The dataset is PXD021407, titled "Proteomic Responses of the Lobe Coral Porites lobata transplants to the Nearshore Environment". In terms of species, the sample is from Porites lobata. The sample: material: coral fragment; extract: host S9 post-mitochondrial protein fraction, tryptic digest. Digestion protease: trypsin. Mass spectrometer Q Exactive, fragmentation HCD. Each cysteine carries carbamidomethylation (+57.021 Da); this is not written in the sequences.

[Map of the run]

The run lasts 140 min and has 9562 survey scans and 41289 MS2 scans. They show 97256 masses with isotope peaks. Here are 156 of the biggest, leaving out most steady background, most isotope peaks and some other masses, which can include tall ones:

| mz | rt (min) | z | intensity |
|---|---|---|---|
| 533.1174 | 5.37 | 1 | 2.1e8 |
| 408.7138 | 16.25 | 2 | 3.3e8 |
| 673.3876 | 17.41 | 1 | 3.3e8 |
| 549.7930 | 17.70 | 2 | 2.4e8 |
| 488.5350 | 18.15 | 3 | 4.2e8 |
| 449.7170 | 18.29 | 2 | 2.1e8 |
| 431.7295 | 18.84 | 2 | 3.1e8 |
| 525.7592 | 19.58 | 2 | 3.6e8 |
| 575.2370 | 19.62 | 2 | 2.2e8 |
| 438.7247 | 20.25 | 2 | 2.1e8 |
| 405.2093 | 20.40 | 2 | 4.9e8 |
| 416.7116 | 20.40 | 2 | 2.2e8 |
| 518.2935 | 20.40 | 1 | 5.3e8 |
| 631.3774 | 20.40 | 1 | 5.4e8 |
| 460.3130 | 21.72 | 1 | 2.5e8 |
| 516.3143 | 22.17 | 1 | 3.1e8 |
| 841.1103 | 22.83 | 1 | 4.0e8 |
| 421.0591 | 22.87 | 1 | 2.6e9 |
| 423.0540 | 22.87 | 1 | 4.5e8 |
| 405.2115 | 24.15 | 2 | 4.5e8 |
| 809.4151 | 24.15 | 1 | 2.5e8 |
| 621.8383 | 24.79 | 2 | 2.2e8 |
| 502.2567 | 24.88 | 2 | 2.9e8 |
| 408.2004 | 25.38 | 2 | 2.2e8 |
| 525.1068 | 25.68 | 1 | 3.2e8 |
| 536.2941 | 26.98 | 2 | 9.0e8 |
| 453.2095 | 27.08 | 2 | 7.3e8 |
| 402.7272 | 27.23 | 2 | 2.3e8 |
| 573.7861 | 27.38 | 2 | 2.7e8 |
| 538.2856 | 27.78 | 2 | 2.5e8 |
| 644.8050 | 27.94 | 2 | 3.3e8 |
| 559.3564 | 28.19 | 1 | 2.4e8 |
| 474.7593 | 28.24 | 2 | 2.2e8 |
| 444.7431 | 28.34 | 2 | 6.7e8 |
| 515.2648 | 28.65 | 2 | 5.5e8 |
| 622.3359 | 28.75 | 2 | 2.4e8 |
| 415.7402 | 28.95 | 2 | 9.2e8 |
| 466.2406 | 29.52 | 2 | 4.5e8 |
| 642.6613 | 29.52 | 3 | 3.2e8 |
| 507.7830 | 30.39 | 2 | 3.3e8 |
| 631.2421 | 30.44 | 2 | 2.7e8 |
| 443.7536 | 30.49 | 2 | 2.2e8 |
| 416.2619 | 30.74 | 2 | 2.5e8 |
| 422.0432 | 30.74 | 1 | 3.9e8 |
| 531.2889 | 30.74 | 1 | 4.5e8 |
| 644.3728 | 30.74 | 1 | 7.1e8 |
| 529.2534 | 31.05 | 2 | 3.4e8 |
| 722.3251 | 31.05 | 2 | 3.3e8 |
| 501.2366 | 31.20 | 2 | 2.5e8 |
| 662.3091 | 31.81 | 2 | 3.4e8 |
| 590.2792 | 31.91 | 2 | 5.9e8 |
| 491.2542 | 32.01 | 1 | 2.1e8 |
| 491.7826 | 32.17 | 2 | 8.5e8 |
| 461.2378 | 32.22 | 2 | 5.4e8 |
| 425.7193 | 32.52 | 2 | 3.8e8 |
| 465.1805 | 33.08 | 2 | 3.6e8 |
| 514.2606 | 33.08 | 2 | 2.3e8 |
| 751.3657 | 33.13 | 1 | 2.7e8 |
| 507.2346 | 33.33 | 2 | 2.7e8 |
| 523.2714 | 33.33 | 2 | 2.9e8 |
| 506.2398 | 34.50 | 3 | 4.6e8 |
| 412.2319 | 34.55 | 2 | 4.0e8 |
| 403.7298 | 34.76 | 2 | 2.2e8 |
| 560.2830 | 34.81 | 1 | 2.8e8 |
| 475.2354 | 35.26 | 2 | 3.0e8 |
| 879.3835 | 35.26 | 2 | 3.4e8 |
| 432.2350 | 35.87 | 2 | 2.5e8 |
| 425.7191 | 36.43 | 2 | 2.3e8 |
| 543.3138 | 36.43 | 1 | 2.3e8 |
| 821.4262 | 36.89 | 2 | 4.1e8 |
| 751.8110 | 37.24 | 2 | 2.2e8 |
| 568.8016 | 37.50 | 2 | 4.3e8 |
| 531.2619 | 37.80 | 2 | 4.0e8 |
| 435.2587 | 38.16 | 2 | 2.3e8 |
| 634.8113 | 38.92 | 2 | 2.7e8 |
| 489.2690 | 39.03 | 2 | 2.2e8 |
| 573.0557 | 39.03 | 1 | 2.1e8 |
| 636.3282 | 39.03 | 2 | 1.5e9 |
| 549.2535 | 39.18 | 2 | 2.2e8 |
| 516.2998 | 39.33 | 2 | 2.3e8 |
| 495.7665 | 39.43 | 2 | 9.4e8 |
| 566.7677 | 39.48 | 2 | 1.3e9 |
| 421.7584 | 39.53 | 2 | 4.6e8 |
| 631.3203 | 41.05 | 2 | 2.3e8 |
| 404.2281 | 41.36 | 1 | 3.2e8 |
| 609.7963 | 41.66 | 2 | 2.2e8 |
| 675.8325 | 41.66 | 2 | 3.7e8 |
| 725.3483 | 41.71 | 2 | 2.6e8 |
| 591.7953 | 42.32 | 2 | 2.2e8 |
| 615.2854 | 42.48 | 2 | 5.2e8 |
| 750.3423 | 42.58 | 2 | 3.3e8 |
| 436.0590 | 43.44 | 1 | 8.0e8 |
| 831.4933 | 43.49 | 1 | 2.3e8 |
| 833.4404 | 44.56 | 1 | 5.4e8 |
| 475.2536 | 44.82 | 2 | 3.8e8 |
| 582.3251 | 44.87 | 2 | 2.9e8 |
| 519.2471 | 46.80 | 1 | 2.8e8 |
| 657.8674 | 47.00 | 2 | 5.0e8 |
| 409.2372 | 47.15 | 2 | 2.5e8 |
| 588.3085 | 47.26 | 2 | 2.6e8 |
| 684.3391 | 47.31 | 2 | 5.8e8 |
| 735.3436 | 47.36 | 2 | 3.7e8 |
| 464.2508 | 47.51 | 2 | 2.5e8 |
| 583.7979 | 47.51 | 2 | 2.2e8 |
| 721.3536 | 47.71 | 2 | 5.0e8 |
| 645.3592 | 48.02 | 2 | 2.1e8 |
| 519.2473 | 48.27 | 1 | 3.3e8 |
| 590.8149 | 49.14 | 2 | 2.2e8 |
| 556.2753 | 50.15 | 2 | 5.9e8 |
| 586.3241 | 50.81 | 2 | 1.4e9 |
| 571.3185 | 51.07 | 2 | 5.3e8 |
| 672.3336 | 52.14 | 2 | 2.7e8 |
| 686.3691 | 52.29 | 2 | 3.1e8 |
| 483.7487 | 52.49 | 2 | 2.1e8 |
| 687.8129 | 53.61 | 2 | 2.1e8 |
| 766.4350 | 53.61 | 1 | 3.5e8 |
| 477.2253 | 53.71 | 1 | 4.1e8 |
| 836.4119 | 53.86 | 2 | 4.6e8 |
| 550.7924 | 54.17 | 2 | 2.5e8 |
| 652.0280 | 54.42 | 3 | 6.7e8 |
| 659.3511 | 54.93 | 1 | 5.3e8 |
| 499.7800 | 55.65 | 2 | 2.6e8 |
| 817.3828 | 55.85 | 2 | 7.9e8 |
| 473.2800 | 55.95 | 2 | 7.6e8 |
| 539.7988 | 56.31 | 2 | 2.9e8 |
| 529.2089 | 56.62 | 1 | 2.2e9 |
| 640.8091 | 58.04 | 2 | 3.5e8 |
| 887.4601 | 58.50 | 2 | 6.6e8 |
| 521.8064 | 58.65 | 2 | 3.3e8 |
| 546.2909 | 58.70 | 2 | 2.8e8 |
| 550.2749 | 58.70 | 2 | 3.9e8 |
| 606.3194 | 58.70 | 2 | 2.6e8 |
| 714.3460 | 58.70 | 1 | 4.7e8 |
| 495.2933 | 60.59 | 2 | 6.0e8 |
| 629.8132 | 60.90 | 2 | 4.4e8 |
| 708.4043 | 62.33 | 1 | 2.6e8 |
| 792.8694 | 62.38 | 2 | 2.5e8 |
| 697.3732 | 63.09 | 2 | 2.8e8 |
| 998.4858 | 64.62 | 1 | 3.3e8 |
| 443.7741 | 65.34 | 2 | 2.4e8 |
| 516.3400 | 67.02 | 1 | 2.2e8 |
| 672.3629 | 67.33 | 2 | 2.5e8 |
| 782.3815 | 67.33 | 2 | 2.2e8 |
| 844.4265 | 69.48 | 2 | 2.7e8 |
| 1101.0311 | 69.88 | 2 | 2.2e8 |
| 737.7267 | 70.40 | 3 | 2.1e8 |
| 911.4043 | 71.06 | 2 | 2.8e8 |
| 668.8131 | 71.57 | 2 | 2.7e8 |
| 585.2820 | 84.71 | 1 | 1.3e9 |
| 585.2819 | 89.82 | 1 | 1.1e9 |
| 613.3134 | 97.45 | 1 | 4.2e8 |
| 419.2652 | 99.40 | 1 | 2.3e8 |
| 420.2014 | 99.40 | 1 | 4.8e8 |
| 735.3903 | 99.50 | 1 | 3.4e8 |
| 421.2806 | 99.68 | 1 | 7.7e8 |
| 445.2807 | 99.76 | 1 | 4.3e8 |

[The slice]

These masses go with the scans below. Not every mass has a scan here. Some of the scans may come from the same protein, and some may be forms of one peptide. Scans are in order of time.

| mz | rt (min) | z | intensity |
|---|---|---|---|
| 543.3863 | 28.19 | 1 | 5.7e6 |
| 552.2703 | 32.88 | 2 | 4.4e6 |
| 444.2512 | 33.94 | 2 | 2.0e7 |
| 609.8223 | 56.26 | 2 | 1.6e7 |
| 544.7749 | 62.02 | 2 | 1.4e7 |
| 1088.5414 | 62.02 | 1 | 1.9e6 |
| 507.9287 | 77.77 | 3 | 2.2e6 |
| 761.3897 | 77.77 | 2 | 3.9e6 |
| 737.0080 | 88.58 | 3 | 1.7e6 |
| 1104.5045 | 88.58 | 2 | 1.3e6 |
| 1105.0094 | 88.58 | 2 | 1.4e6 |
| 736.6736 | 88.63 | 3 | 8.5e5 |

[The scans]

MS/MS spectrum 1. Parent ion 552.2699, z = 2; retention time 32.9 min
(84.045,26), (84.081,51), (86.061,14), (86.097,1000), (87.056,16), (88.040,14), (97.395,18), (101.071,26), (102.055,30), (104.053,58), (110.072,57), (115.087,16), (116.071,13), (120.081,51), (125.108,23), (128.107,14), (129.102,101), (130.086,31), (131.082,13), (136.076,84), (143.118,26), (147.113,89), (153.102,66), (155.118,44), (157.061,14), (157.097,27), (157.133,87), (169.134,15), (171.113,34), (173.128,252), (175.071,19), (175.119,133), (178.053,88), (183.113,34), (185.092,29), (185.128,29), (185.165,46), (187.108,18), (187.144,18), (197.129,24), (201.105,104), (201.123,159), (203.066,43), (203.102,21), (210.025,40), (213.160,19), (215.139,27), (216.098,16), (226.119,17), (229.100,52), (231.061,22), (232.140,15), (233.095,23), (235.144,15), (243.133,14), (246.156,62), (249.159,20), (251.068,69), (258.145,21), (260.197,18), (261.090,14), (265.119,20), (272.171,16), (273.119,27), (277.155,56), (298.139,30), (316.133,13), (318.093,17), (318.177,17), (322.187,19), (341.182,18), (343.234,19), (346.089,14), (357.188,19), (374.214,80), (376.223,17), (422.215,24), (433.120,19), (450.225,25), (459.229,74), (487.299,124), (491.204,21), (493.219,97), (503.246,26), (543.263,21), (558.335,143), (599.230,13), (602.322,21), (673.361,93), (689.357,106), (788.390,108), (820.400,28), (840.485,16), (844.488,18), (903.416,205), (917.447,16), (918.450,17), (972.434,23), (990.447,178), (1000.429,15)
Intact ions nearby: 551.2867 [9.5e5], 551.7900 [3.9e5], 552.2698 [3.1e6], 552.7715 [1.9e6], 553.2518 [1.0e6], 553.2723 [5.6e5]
Proposed peptide: LSDDDALQAR
How sure: near certain, 99%
Runners-up: none
Fragment ions: Imm-L/I = 86.097, a(2) = 173.128, y(8) = 903.416, y(9) = 990.447, b(2) = 201.123, y(5) = 558.335, y(1) = 175.119, y(4) = 487.299, y(7) = 788.390, y(6) = 673.361, int AL-CO = 157.133, y(3) = 374.214, y(2) = 246.156, int SD = 203.066, b(2)-H2O = 183.113, b(3)-H2O = 298.139, int AL = 185.128, Imm-Q-NH3 = 84.045, Imm-Q = 101.071, y(9)-H2O = 972.434, int DD = 231.061, parent-H2O(2+) = 543.263, y(3)-NH3 = 357.188, int SD-CO = 175.071, int SDDD = 433.120, int SDD = 318.093, int DDD = 346.089, Imm-D = 88.040, b(6)-H2O = 599.230

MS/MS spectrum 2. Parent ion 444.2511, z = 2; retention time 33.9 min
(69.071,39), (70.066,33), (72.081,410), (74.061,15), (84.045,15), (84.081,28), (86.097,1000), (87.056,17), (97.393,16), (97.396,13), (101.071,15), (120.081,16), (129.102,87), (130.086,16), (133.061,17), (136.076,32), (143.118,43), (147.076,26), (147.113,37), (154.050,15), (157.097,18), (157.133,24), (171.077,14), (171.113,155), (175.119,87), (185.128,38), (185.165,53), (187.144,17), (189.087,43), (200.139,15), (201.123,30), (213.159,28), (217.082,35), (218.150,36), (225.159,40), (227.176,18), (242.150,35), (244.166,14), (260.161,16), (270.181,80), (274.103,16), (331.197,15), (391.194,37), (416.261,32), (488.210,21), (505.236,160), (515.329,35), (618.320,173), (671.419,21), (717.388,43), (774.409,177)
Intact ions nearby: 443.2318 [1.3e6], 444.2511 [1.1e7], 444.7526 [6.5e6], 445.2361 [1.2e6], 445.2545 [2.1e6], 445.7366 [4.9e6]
Proposed peptide: IGVLNSER
How sure: very likely, 90%
Runners-up: none
Fragment ions: Imm-L/I = 86.097, Imm-V = 72.081, y(7) = 774.409, y(5) = 618.320, y(4) = 505.236, b(2) = 171.113, y(1) = 175.119, int GV-CO = 129.102, b(3) = 270.181, int VL-CO = 185.165, int SE-CO = 189.087, y(6) = 717.388, a(2) = 143.118, y(3) = 391.194, int SE = 217.082, int VL = 213.159, y(4)-NH3 = 488.210, int GV = 157.097, Imm-N = 87.056, Imm-E-H2O = 84.045

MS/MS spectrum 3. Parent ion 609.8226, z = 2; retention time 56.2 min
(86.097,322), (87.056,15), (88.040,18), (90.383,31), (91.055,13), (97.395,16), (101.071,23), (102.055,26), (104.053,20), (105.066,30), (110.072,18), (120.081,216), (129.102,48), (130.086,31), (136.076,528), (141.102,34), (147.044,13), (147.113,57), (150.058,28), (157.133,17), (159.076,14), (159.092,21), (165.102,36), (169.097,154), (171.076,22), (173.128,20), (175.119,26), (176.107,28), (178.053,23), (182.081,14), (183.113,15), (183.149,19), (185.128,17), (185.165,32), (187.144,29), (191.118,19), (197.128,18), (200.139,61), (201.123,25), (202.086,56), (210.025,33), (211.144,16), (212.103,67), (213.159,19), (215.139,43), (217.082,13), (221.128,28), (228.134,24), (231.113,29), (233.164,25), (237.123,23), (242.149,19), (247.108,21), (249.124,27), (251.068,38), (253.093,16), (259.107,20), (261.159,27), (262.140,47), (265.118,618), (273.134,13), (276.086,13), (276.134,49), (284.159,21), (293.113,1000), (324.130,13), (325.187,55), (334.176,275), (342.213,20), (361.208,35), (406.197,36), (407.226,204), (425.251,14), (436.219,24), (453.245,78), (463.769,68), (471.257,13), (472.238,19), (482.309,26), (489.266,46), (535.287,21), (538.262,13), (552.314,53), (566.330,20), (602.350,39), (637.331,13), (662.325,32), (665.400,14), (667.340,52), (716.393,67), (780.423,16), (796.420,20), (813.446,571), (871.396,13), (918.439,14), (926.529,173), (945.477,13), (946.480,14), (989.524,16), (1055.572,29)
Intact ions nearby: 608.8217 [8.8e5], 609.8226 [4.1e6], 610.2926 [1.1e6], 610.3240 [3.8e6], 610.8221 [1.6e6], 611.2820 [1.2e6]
Proposed peptide: YELPNLQVDK
How sure: near certain, 99%
Runners-up: none
Fragment ions: b(2) = 293.113, a(2) = 265.118, y(7) = 813.446, Imm-Y = 136.076, Imm-L/I = 86.097, y(7)(2+) = 407.226, y(8) = 926.529, int PNLQ = 453.245, y(8)(2+) = 463.769, int PN = 212.103, y(6) = 716.393, int NL-CO = 200.139, y(1) = 147.113, int LPN = 325.187, int PNLQV = 552.314, int PNLQVD = 667.340, y(1)-H2O = 129.102, y(2) = 262.140, y(4) = 489.266, y(5) = 602.350, b(3) = 406.197, y(3) = 361.208, y(1)-NH3 = 130.086, y(9) = 1055.572, Imm-E = 102.055, int NL = 228.134, Imm-Q = 101.071, y(7)-NH3 = 796.420, int LP-CO = 183.149, y(4)-NH3 = 472.238, int LQ = 242.149, Imm-D = 88.040, int LP = 211.144, Imm-N = 87.056, y(4)-H2O = 471.257

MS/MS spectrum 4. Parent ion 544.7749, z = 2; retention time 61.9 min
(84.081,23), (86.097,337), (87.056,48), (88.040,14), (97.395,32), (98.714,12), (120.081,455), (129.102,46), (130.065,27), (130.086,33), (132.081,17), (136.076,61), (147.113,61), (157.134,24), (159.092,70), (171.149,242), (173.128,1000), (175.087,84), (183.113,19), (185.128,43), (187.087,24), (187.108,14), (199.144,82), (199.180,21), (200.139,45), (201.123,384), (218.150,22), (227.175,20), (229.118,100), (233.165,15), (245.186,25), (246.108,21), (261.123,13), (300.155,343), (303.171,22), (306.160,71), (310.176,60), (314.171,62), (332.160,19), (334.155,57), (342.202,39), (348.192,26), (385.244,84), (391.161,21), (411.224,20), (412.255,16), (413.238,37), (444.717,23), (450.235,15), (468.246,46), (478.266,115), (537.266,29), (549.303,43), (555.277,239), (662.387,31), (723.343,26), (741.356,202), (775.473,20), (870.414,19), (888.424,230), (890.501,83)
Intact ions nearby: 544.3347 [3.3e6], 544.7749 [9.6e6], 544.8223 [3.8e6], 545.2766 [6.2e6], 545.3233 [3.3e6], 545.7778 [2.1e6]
Proposed peptide: SLFWSGTYK
How sure: near certain, 99%
Runners-up: none
Fragment ions: a(2) = 173.128, Imm-F = 120.081, b(2) = 201.123, Imm-L/I = 86.097, y(5) = 555.277, y(7) = 888.424, y(6) = 741.356, int FW-CO = 306.160, Imm-W = 159.092, Imm-Y = 136.076, y(1) = 147.113, y(2) = 310.176, int FW = 334.155, y(4) = 468.246, y(1)-H2O = 129.102, y(1)-NH3 = 130.086, y(5)-H2O = 537.266, b(3) = 348.192, y(6)-H2O = 723.343, Imm-K-NH3 = 84.081, y(7)(2+) = 444.717, int SGT = 246.108, y(3) = 411.224, y(7)-H2O = 870.414, b(2)-H2O = 183.113, y(4)-H2O = 450.235
Likely interfering peptide: VVDLLAPYAK [z=2] - b(2) = 199.144, y(2) = 218.150, b(3) = 314.171, y(4) = 478.266, y(5) = 549.303, y(6) = 662.387, y(7) = 775.473, y(8) = 890.501

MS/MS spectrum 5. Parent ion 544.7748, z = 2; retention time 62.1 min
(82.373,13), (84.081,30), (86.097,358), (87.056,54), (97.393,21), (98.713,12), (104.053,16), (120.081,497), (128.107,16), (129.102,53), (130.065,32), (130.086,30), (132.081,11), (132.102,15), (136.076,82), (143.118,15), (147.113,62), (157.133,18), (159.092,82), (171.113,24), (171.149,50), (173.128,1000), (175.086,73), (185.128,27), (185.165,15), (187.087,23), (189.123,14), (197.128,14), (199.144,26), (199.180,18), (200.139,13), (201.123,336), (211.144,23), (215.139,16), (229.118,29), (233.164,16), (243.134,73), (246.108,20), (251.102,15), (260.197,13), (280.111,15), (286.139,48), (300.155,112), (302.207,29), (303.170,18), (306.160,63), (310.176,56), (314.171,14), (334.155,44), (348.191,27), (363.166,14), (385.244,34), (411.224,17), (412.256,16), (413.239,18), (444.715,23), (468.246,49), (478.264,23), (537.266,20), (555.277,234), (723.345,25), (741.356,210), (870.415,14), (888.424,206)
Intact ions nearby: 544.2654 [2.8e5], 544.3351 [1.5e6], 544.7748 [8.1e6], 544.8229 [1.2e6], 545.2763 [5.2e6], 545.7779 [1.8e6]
Same precursor as scan 4 and at about the same time. Recurring here: scan 4's y(1), y(2), y(3), y(4), y(5), y(6), y(7) and y(7)(2+).
Proposed peptide: SLFWSGTYK
How sure: near certain, 99%
Runners-up: none
Fragment ions: a(2) = 173.128, Imm-F = 120.081, Imm-L/I = 86.097, b(2) = 201.123, y(5) = 555.277, y(6) = 741.356, y(7) = 888.424, Imm-W = 159.092, Imm-Y = 136.076, int FW-CO = 306.160, y(1) = 147.113, y(2) = 310.176, y(1)-H2O = 129.102, y(4) = 468.246, int FW = 334.155, Imm-K-NH3 = 84.081, y(1)-NH3 = 130.086, b(3) = 348.191, y(6)-H2O = 723.345, y(7)(2+) = 444.715, y(5)-H2O = 537.266, int SGT = 246.108, y(3) = 411.224, y(7)-H2O = 870.415

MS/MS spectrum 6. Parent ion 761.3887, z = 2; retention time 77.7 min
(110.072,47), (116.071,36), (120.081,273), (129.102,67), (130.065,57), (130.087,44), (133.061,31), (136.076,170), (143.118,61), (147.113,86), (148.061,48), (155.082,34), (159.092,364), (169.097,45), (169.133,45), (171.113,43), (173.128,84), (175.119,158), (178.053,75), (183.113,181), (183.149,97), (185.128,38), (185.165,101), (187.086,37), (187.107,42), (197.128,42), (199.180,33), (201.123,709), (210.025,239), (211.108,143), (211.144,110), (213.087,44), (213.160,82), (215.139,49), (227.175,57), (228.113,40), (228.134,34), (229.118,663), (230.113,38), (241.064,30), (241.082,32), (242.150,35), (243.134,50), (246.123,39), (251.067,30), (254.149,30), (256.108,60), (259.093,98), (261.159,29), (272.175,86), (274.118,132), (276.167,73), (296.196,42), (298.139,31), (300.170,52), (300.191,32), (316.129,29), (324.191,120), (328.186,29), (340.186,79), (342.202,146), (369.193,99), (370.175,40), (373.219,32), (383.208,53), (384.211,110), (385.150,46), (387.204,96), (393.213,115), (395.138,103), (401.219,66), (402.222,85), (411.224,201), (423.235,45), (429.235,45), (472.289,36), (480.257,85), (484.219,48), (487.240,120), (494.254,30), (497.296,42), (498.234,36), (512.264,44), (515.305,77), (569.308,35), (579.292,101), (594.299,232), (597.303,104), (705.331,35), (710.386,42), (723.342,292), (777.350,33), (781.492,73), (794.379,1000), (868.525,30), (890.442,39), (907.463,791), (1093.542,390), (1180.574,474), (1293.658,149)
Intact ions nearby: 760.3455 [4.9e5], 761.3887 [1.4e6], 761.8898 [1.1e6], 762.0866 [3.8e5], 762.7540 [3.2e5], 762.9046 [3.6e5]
Proposed peptide: EVLSWLAENGFTR
How sure: near certain, 99%
Runners-up: none
Fragment ions: y(7) = 794.379, y(8) = 907.463, a(2) = 201.123, b(2) = 229.118, y(10) = 1180.574, y(9) = 1093.542, Imm-W = 159.092, y(6) = 723.342, Imm-F = 120.081, y(5) = 594.299, b(4)-H2O = 411.224, y(1) = 175.119, y(11) = 1293.658, b(3) = 342.202, b(2)-H2O = 211.108, int SW = 274.118, b(3)-H2O = 324.191, b(5)-H2O = 597.303, int VL-CO = 185.165, int LSW-H2O = 369.193, int LSW = 387.204, int WL-CO = 272.175, y(4) = 480.257, int VL = 213.160, y(2) = 276.167, int SW-H2O = 256.108, int WL = 300.170, b(4) = 429.235, y(3) = 423.235, b(6)-H2O = 710.386, int SW-CO = 246.123, y(8)-NH3 = 890.442, int LA = 185.128, y(6)-H2O = 705.331, y(7)-NH3 = 777.350, int VLS = 300.191

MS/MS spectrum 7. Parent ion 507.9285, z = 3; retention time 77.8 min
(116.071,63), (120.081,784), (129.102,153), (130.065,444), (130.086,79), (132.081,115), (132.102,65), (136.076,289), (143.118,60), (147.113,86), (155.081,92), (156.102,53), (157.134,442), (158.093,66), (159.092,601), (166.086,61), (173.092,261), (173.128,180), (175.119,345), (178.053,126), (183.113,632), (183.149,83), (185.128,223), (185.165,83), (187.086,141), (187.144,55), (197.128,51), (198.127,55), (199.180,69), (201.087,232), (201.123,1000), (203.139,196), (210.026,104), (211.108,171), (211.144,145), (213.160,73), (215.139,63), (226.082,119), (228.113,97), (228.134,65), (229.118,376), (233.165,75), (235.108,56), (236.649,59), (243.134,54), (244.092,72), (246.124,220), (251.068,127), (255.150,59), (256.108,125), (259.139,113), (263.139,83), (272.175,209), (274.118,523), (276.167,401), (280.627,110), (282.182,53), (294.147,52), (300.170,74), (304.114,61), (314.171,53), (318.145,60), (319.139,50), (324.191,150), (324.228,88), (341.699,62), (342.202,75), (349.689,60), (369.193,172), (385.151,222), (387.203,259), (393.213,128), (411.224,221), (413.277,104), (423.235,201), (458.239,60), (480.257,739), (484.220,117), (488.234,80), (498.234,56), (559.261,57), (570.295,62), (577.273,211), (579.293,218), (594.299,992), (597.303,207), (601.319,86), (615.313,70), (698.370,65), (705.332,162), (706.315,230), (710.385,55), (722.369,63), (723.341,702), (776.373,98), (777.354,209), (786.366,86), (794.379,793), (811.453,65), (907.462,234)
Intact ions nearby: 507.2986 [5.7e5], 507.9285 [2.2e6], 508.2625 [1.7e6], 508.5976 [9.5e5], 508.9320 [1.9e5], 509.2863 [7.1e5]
The same neutral mass as scan 6, at another charge and at about the same time. The peaks in common include scan 6's y(1), y(2), y(3), y(4), y(5), y(6), y(7) and y(8).
Proposed peptide: EVLSWLAENGFTR
How sure: near certain, 99%
Runners-up: none
Fragment ions: a(2) = 201.123, y(5) = 594.299, y(7) = 794.379, Imm-F = 120.081, y(4) = 480.257, y(6) = 723.341, Imm-W = 159.092, int SW = 274.118, int LA-CO = 157.134, y(2) = 276.167, b(2) = 229.118, y(1) = 175.119, int AE-CO = 173.092, int LSW = 387.203, y(8) = 907.462, int AE = 201.087, y(6)-NH3 = 706.315, int LA = 185.128, b(4)-H2O = 411.224, int SW-CO = 246.124, y(5)-NH3 = 577.273, int WL-CO = 272.175, y(7)-NH3 = 777.354, b(5)-H2O = 597.303, y(3) = 423.235, int LSW-H2O = 369.193, b(2)-H2O = 211.108, y(6)-H2O = 705.332, b(3)-H2O = 324.191, int SW-H2O = 256.108, int EN-H2O = 226.082, y(2)-NH3 = 259.139, y(7)-H2O = 776.373, int VL-CO = 185.165, b(3) = 342.202, int WL = 300.170, int VL = 213.160, int EN = 244.092, b(5) = 615.313, y(1)-NH3 = 158.093, int SWLA = 458.239, b(6)-H2O = 710.385, int LAE = 314.171, int NGF = 319.139

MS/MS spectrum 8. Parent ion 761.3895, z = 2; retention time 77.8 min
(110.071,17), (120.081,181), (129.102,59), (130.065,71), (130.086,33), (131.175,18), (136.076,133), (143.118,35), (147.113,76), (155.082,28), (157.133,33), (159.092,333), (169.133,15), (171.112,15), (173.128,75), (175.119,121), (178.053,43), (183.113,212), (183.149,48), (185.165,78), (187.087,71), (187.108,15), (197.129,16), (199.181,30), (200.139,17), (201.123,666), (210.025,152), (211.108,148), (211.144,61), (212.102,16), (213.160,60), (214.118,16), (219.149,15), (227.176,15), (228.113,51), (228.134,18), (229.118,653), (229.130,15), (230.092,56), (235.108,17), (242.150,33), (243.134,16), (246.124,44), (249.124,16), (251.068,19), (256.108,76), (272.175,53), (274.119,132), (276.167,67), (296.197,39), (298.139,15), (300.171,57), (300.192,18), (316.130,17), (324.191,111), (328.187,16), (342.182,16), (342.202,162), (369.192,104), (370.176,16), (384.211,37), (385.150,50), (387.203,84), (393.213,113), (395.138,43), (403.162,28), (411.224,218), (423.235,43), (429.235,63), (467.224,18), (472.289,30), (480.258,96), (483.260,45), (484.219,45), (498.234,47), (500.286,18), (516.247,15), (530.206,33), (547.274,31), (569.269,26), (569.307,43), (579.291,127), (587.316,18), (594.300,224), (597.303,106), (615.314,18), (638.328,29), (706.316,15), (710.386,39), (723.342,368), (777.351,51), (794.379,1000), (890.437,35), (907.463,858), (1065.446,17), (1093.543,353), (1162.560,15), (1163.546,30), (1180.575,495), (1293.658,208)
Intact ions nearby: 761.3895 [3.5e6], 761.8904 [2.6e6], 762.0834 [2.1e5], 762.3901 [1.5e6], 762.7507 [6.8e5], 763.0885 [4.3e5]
Same neutral mass as scan 7, in a different charge state and at about the same time. Recurring here: that scan's y(1), y(2), y(3), y(4), y(5), y(6), y(7) and y(8).
Proposed peptide: EVLSWLAENGFTR
How sure: near certain, 99%
Runners-up: none
Fragment ions: y(7) = 794.379, y(8) = 907.463, a(2) = 201.123, b(2) = 229.118, y(10) = 1180.575, y(6) = 723.342, y(9) = 1093.543, Imm-W = 159.092, y(5) = 594.300, b(4)-H2O = 411.224, y(11) = 1293.658, Imm-F = 120.081, b(3) = 342.202, b(2)-H2O = 211.108, int SW = 274.119, y(1) = 175.119, b(3)-H2O = 324.191, b(5)-H2O = 597.303, int LSW-H2O = 369.192, y(4) = 480.258, int LSW = 387.203, int VL-CO = 185.165, int SW-H2O = 256.108, y(2) = 276.167, b(4) = 429.235, int VL = 213.160, int WL = 300.171, int WL-CO = 272.175, y(7)-NH3 = 777.351, int SW-CO = 246.124, y(3) = 423.235, b(6)-H2O = 710.386, y(8)-NH3 = 890.437, y(9)(2+) = 547.274, y(10)-NH3 = 1163.546, y(11)-H2O(2+) = 638.328, b(5) = 615.314, int VLS = 300.192, int LSWL = 500.286, a(5) = 587.316, int FT = 249.124, y(10)-H2O = 1162.560, y(6)-NH3 = 706.316

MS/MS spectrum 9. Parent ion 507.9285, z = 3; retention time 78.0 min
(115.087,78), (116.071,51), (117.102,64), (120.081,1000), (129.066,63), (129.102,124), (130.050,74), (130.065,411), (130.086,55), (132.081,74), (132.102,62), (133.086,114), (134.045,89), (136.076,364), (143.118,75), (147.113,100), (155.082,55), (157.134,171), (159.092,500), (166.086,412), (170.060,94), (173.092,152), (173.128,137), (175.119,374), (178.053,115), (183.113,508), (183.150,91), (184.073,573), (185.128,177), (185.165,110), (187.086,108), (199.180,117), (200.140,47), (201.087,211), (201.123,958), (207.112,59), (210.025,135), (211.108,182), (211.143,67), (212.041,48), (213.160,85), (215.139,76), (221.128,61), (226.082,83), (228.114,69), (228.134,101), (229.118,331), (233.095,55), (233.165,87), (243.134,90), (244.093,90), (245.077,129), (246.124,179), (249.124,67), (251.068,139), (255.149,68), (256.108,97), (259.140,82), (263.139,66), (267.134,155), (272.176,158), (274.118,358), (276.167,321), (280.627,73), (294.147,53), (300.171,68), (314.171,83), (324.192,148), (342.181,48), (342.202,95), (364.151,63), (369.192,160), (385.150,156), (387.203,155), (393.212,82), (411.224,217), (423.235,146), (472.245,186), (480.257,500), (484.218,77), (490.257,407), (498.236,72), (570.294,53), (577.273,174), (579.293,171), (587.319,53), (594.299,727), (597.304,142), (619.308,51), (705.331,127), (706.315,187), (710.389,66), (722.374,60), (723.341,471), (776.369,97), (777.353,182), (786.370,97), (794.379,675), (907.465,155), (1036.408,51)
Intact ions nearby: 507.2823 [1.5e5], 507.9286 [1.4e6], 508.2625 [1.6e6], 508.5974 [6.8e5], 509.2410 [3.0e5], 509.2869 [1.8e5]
The same precursor as scan 7 and at about the same time. The peaks in common include scan 7's y(1), y(2), y(3), y(4), y(5), y(6), y(7) and y(8).
Proposed peptide: EVLSWLAENGFTR
How sure: near certain, 99%
Runners-up: none
Fragment ions: Imm-F = 120.081, a(2) = 201.123, y(5) = 594.299, y(7) = 794.379, y(4) = 480.257, Imm-W = 159.092, y(6) = 723.341, y(1) = 175.119, int SW = 274.118, b(2) = 229.118, y(2) = 276.167, b(4)-H2O = 411.224, int AE = 201.087, y(6)-NH3 = 706.315, y(7)-NH3 = 777.353, b(2)-H2O = 211.108, int SW-CO = 246.124, int LA = 185.128, y(5)-NH3 = 577.273, int LA-CO = 157.134, int LSW-H2O = 369.192, int WL-CO = 272.176, y(8) = 907.465, int LSW = 387.203, int AE-CO = 173.092, b(3)-H2O = 324.192, y(3) = 423.235, b(5)-H2O = 597.304, y(6)-H2O = 705.331, int VL-CO = 185.165, y(7)-H2O = 776.369, int SW-H2O = 256.108, b(3) = 342.202, int EN = 244.093, int VL = 213.160, int EN-H2O = 226.082, int LAE = 314.171, y(2)-NH3 = 259.140, int WL = 300.171, int FT = 249.124, b(6)-H2O = 710.389, int FT-CO = 221.128

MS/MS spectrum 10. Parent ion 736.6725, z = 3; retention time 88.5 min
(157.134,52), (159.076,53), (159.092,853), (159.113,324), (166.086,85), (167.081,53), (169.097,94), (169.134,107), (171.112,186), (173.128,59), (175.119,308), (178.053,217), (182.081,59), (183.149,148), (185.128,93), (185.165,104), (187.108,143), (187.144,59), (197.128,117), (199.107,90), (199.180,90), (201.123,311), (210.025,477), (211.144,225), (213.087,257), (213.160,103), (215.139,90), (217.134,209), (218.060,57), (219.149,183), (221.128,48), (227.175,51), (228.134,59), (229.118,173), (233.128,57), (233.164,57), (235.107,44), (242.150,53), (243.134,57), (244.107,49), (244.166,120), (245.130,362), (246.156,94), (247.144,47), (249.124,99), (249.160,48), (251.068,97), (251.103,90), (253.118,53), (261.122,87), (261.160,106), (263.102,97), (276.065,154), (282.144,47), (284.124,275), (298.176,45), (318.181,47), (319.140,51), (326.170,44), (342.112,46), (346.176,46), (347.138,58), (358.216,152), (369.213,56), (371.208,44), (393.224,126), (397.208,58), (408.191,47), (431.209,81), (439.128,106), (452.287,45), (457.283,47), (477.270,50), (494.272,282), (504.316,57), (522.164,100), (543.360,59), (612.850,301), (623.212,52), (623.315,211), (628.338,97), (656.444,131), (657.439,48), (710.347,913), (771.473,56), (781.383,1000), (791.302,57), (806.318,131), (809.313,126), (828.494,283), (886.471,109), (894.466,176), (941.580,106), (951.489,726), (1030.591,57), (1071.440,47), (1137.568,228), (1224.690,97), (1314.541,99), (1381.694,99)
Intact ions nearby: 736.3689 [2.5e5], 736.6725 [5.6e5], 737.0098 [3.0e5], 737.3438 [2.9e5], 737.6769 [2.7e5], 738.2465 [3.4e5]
Proposed peptide: SVCDYTTPFWGLASETFAR
How sure: near certain, 99%
Runners-up: none
Fragment ions: y(7) = 781.383, y(6) = 710.347, Imm-W = 159.092, y(9) = 951.489, int PF = 245.130, a(2) = 159.113, y(1) = 175.119, y(4) = 494.272, y(10) = 1137.568, y(5) = 623.315, int PF-CO = 217.134, int GL = 171.112, y(8) = 894.466, int CD = 276.065, b(2) = 187.108, y(3) = 393.224, b(7)-H2O = 809.313, int CDY = 439.128, int TF = 249.124, y(12) = 1381.694, b(11) = 1314.541, y(2) = 246.156, b(2)-H2O = 169.097, int LA = 185.128, int TP = 199.107, int PFW = 431.209, b(3) = 347.138, int AS = 159.076, int GLA = 242.150, int LA-CO = 157.134, a(3) = 319.140, int WG = 244.107, int TF-CO = 221.128, b(9) = 1071.440, int TPF = 346.176

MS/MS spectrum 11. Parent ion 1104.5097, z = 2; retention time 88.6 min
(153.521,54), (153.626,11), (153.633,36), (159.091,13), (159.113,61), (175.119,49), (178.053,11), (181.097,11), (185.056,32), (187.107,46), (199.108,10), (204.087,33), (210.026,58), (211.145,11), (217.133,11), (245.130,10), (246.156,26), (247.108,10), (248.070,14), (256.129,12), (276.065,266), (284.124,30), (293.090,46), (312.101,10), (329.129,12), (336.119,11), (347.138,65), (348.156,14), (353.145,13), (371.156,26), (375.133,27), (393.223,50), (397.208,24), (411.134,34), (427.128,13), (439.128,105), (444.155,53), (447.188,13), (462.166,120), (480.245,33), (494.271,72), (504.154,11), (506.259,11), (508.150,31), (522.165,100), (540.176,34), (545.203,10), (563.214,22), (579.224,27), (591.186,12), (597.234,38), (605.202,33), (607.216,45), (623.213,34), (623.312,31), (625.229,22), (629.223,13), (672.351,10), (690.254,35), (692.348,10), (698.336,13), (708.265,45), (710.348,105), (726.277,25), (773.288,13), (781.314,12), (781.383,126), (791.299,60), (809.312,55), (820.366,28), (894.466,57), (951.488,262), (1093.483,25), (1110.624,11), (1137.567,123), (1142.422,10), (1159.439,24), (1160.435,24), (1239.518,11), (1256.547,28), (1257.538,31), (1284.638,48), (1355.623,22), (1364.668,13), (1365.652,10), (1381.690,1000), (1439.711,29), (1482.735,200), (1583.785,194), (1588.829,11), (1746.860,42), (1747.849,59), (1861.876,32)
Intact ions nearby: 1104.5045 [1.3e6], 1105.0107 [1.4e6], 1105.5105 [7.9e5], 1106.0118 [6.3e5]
Same neutral mass as scan 10, in a different charge state and at about the same time. Shared peaks include that scan's y(4), y(5), y(6), y(7), y(8), y(9), y(10) and y(12).
Proposed peptide: SVCDYTTPFWGLASETFAR
How sure: near certain, 99%
Runners-up: none
Fragment ions: y(12) = 1381.690, int CD = 276.065, y(9) = 951.488, y(13) = 1482.735, y(14) = 1583.785, y(7) = 781.383, y(10) = 1137.567, b(4) = 462.166, int CDY = 439.128, y(6) = 710.348, y(4) = 494.271, b(3) = 347.138, a(2) = 159.113, y(8) = 894.466, b(7)-H2O = 809.312, b(4)-H2O = 444.155, y(3) = 393.223, y(1) = 175.119, y(11) = 1284.638, b(2) = 187.107, b(5)-H2O = 607.216, b(6)-H2O = 708.265, y(15) = 1746.860, a(5) = 597.234, int CDYT = 540.176, y(16) = 1861.876, y(5) = 623.312, int VCD = 375.133, y(2) = 246.156, b(6) = 726.277, b(5) = 625.229, int CD-CO = 248.070, Imm-W = 159.091, y(12)-NH3 = 1364.668, b(3)-H2O = 329.129, int PF-CO = 217.133, int TP-H2O = 181.097, b(10)-H2O = 1239.518, int PF = 245.130, int PFWGLA = 672.351, int TP = 199.108

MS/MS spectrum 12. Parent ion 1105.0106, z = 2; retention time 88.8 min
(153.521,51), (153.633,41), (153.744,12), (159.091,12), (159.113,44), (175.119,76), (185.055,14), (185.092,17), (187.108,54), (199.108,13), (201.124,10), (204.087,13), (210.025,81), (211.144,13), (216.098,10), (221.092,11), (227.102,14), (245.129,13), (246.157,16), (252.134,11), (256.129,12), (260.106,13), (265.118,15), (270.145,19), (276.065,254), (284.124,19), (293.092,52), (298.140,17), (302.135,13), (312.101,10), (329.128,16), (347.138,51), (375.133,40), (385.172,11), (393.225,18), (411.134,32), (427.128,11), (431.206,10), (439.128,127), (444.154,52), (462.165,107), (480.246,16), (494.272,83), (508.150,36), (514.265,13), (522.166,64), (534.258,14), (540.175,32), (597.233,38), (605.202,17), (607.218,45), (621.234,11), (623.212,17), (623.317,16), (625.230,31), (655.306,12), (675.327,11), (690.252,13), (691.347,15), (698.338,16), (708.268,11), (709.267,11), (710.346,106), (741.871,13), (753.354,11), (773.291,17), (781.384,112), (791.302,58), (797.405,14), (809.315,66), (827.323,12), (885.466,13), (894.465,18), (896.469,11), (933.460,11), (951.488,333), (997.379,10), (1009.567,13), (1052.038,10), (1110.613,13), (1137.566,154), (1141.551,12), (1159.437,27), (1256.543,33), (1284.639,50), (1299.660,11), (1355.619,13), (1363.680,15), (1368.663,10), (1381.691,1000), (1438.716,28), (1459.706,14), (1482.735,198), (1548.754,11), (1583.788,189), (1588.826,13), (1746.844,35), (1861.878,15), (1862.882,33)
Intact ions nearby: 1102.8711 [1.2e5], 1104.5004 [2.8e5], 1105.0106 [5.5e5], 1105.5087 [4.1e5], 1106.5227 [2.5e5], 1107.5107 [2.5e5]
Proposed peptide: SVCDYTTPFWGLASETFAR selected as M+1
How sure: near certain, 99%
Runners-up: none
Fragment ions: y(12) = 1381.691, y(9) = 951.488, int CD = 276.065, y(13) = 1482.735, y(14) = 1583.788, y(10) = 1137.566, int CDY = 439.128, y(7) = 781.384, b(4) = 462.165, y(6) = 710.346, y(4) = 494.272, y(1) = 175.119, b(7)-H2O = 809.315, b(2) = 187.108, b(4)-H2O = 444.154, b(3) = 347.138, y(11) = 1284.639, b(5)-H2O = 607.218, a(2) = 159.113, int VCD = 375.133, a(5) = 597.233, y(15) = 1746.844, y(16) 13C = 1862.882, int CDYT = 540.175, b(5) = 625.230, y(3) = 393.225, y(8) = 894.465, b(3)-H2O = 329.128, y(2) = 246.157, y(5) = 623.317, int YT = 265.118, y(12)(2+) = 691.347, y(16) = 1861.878, y(12)-H2O = 1363.680, int PF = 245.129, int TP = 199.108, y(13)(2+) = 741.871, int VC = 260.106, b(7) = 827.323, Imm-W = 159.091, b(6)-H2O 13C = 709.267, b(6)-H2O = 708.268, int PFW = 431.206

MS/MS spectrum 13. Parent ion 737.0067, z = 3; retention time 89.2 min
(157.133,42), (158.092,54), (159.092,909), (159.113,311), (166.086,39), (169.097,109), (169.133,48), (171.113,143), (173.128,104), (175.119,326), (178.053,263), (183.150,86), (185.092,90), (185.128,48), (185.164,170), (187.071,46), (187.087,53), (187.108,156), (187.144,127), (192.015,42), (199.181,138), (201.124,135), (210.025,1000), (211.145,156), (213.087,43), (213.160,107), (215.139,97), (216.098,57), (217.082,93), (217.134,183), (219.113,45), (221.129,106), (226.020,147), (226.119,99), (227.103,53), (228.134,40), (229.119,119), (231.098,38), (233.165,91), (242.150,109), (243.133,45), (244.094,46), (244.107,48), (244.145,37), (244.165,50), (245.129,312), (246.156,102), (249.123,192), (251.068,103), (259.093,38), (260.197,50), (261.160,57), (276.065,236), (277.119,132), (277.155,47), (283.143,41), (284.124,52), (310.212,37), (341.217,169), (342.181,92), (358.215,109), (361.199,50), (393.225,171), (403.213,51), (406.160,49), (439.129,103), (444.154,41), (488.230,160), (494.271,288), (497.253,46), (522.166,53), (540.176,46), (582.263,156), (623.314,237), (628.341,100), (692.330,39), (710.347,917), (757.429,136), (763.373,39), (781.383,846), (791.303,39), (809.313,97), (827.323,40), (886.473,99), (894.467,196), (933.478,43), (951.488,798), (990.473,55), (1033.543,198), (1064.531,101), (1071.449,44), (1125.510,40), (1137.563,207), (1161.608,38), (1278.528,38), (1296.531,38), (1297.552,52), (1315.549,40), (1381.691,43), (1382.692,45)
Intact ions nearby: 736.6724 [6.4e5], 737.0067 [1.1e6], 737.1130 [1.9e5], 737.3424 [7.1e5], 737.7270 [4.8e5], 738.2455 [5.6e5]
Proposed peptide: SVCDYTTPFWGLASETFAR selected as M+1
How sure: near certain, 99%
Runners-up: none
Fragment ions: y(6) = 710.347, Imm-W = 159.092, y(7) = 781.383, y(9) = 951.488, y(1) = 175.119, int PF = 245.129, a(2) = 159.113, y(4) = 494.271, y(5) = 623.314, int CD = 276.065, y(10) = 1137.563, y(8) = 894.467, int TF = 249.123, int PF-CO = 217.134, y(3) = 393.225, int PFWG = 488.230, b(2) = 187.108, int GL = 171.113, b(2)-H2O = 169.097, int GLA = 242.150, int TF-CO = 221.129, int CDY = 439.129, y(2) = 246.156, b(7)-H2O = 809.313, int SE = 217.082, y(1)-NH3 = 158.092, int WG = 244.107, int LA = 185.128, int CDYT = 540.176, y(12) 13C = 1382.692, int FA = 219.113, b(9) = 1071.449, y(12) = 1381.691, int ET-H2O = 213.087, y(9)-H2O = 933.478, int LA-CO = 157.133, b(4)-H2O = 444.154, b(7) = 827.323, y(6)-H2O = 692.330, y(7)-H2O = 763.373, b(11)-H2O = 1296.531, int ET = 231.098

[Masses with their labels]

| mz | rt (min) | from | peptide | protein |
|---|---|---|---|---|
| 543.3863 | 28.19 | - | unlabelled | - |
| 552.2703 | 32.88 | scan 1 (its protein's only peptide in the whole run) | LSDDDALQAR | Metalloendopeptidase (A0ABN8PMK0) (rests on one peptide) |
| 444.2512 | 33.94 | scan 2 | IGVLNSER | Lipocalin/cytosolic fatty-acid binding domain-containing protein (A0ABN8QNV6) |
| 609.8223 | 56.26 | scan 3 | YELPNLQVDK | ADP-ribosyl cyclase/cyclic ADP-ribose hydrolase (A0ABN8NEE6) |
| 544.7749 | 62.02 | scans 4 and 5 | SLFWSGTYK | ADP-ribosyl cyclase/cyclic ADP-ribose hydrolase (A0ABN8NEE6) |
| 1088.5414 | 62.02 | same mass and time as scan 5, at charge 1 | SLFWSGTYK | ADP-ribosyl cyclase/cyclic ADP-ribose hydrolase (A0ABN8NEE6) |
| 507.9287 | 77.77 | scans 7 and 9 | EVLSWLAENGFTR | Lipocalin/cytosolic fatty-acid binding domain-containing protein (A0ABN8QNV6) |
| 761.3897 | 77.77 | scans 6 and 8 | EVLSWLAENGFTR | Lipocalin/cytosolic fatty-acid binding domain-containing protein (A0ABN8QNV6) |
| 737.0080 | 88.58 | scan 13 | SVCDYTTPFWGLASETFAR selected as M+1 | ADP-ribosyl cyclase/cyclic ADP-ribose hydrolase (A0ABN8NEE6) |
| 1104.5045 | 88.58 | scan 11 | SVCDYTTPFWGLASETFAR | ADP-ribosyl cyclase/cyclic ADP-ribose hydrolase (A0ABN8NEE6) |
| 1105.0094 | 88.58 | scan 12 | SVCDYTTPFWGLASETFAR selected as M+1 | ADP-ribosyl cyclase/cyclic ADP-ribose hydrolase (A0ABN8NEE6) |
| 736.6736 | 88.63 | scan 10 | SVCDYTTPFWGLASETFAR | ADP-ribosyl cyclase/cyclic ADP-ribose hydrolase (A0ABN8NEE6) |

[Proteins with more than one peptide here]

- Scans 2, 6, 7, 8 and 9: 2 peptides of Lipocalin/cytosolic fatty-acid binding domain-containing protein (PLOB_00007403, A0ABN8QNV6). These scans cover residues 30-37 and 122-134 of its 167 residues.
- Scans 3, 4, 5, 10, 11, 12 and 13: 3 peptides of ADP-ribosyl cyclase/cyclic ADP-ribose hydrolase (PLOB_00013952, A0ABN8NEE6). These scans cover residues 94-102, 153-171 and 204-213 of its 288 residues.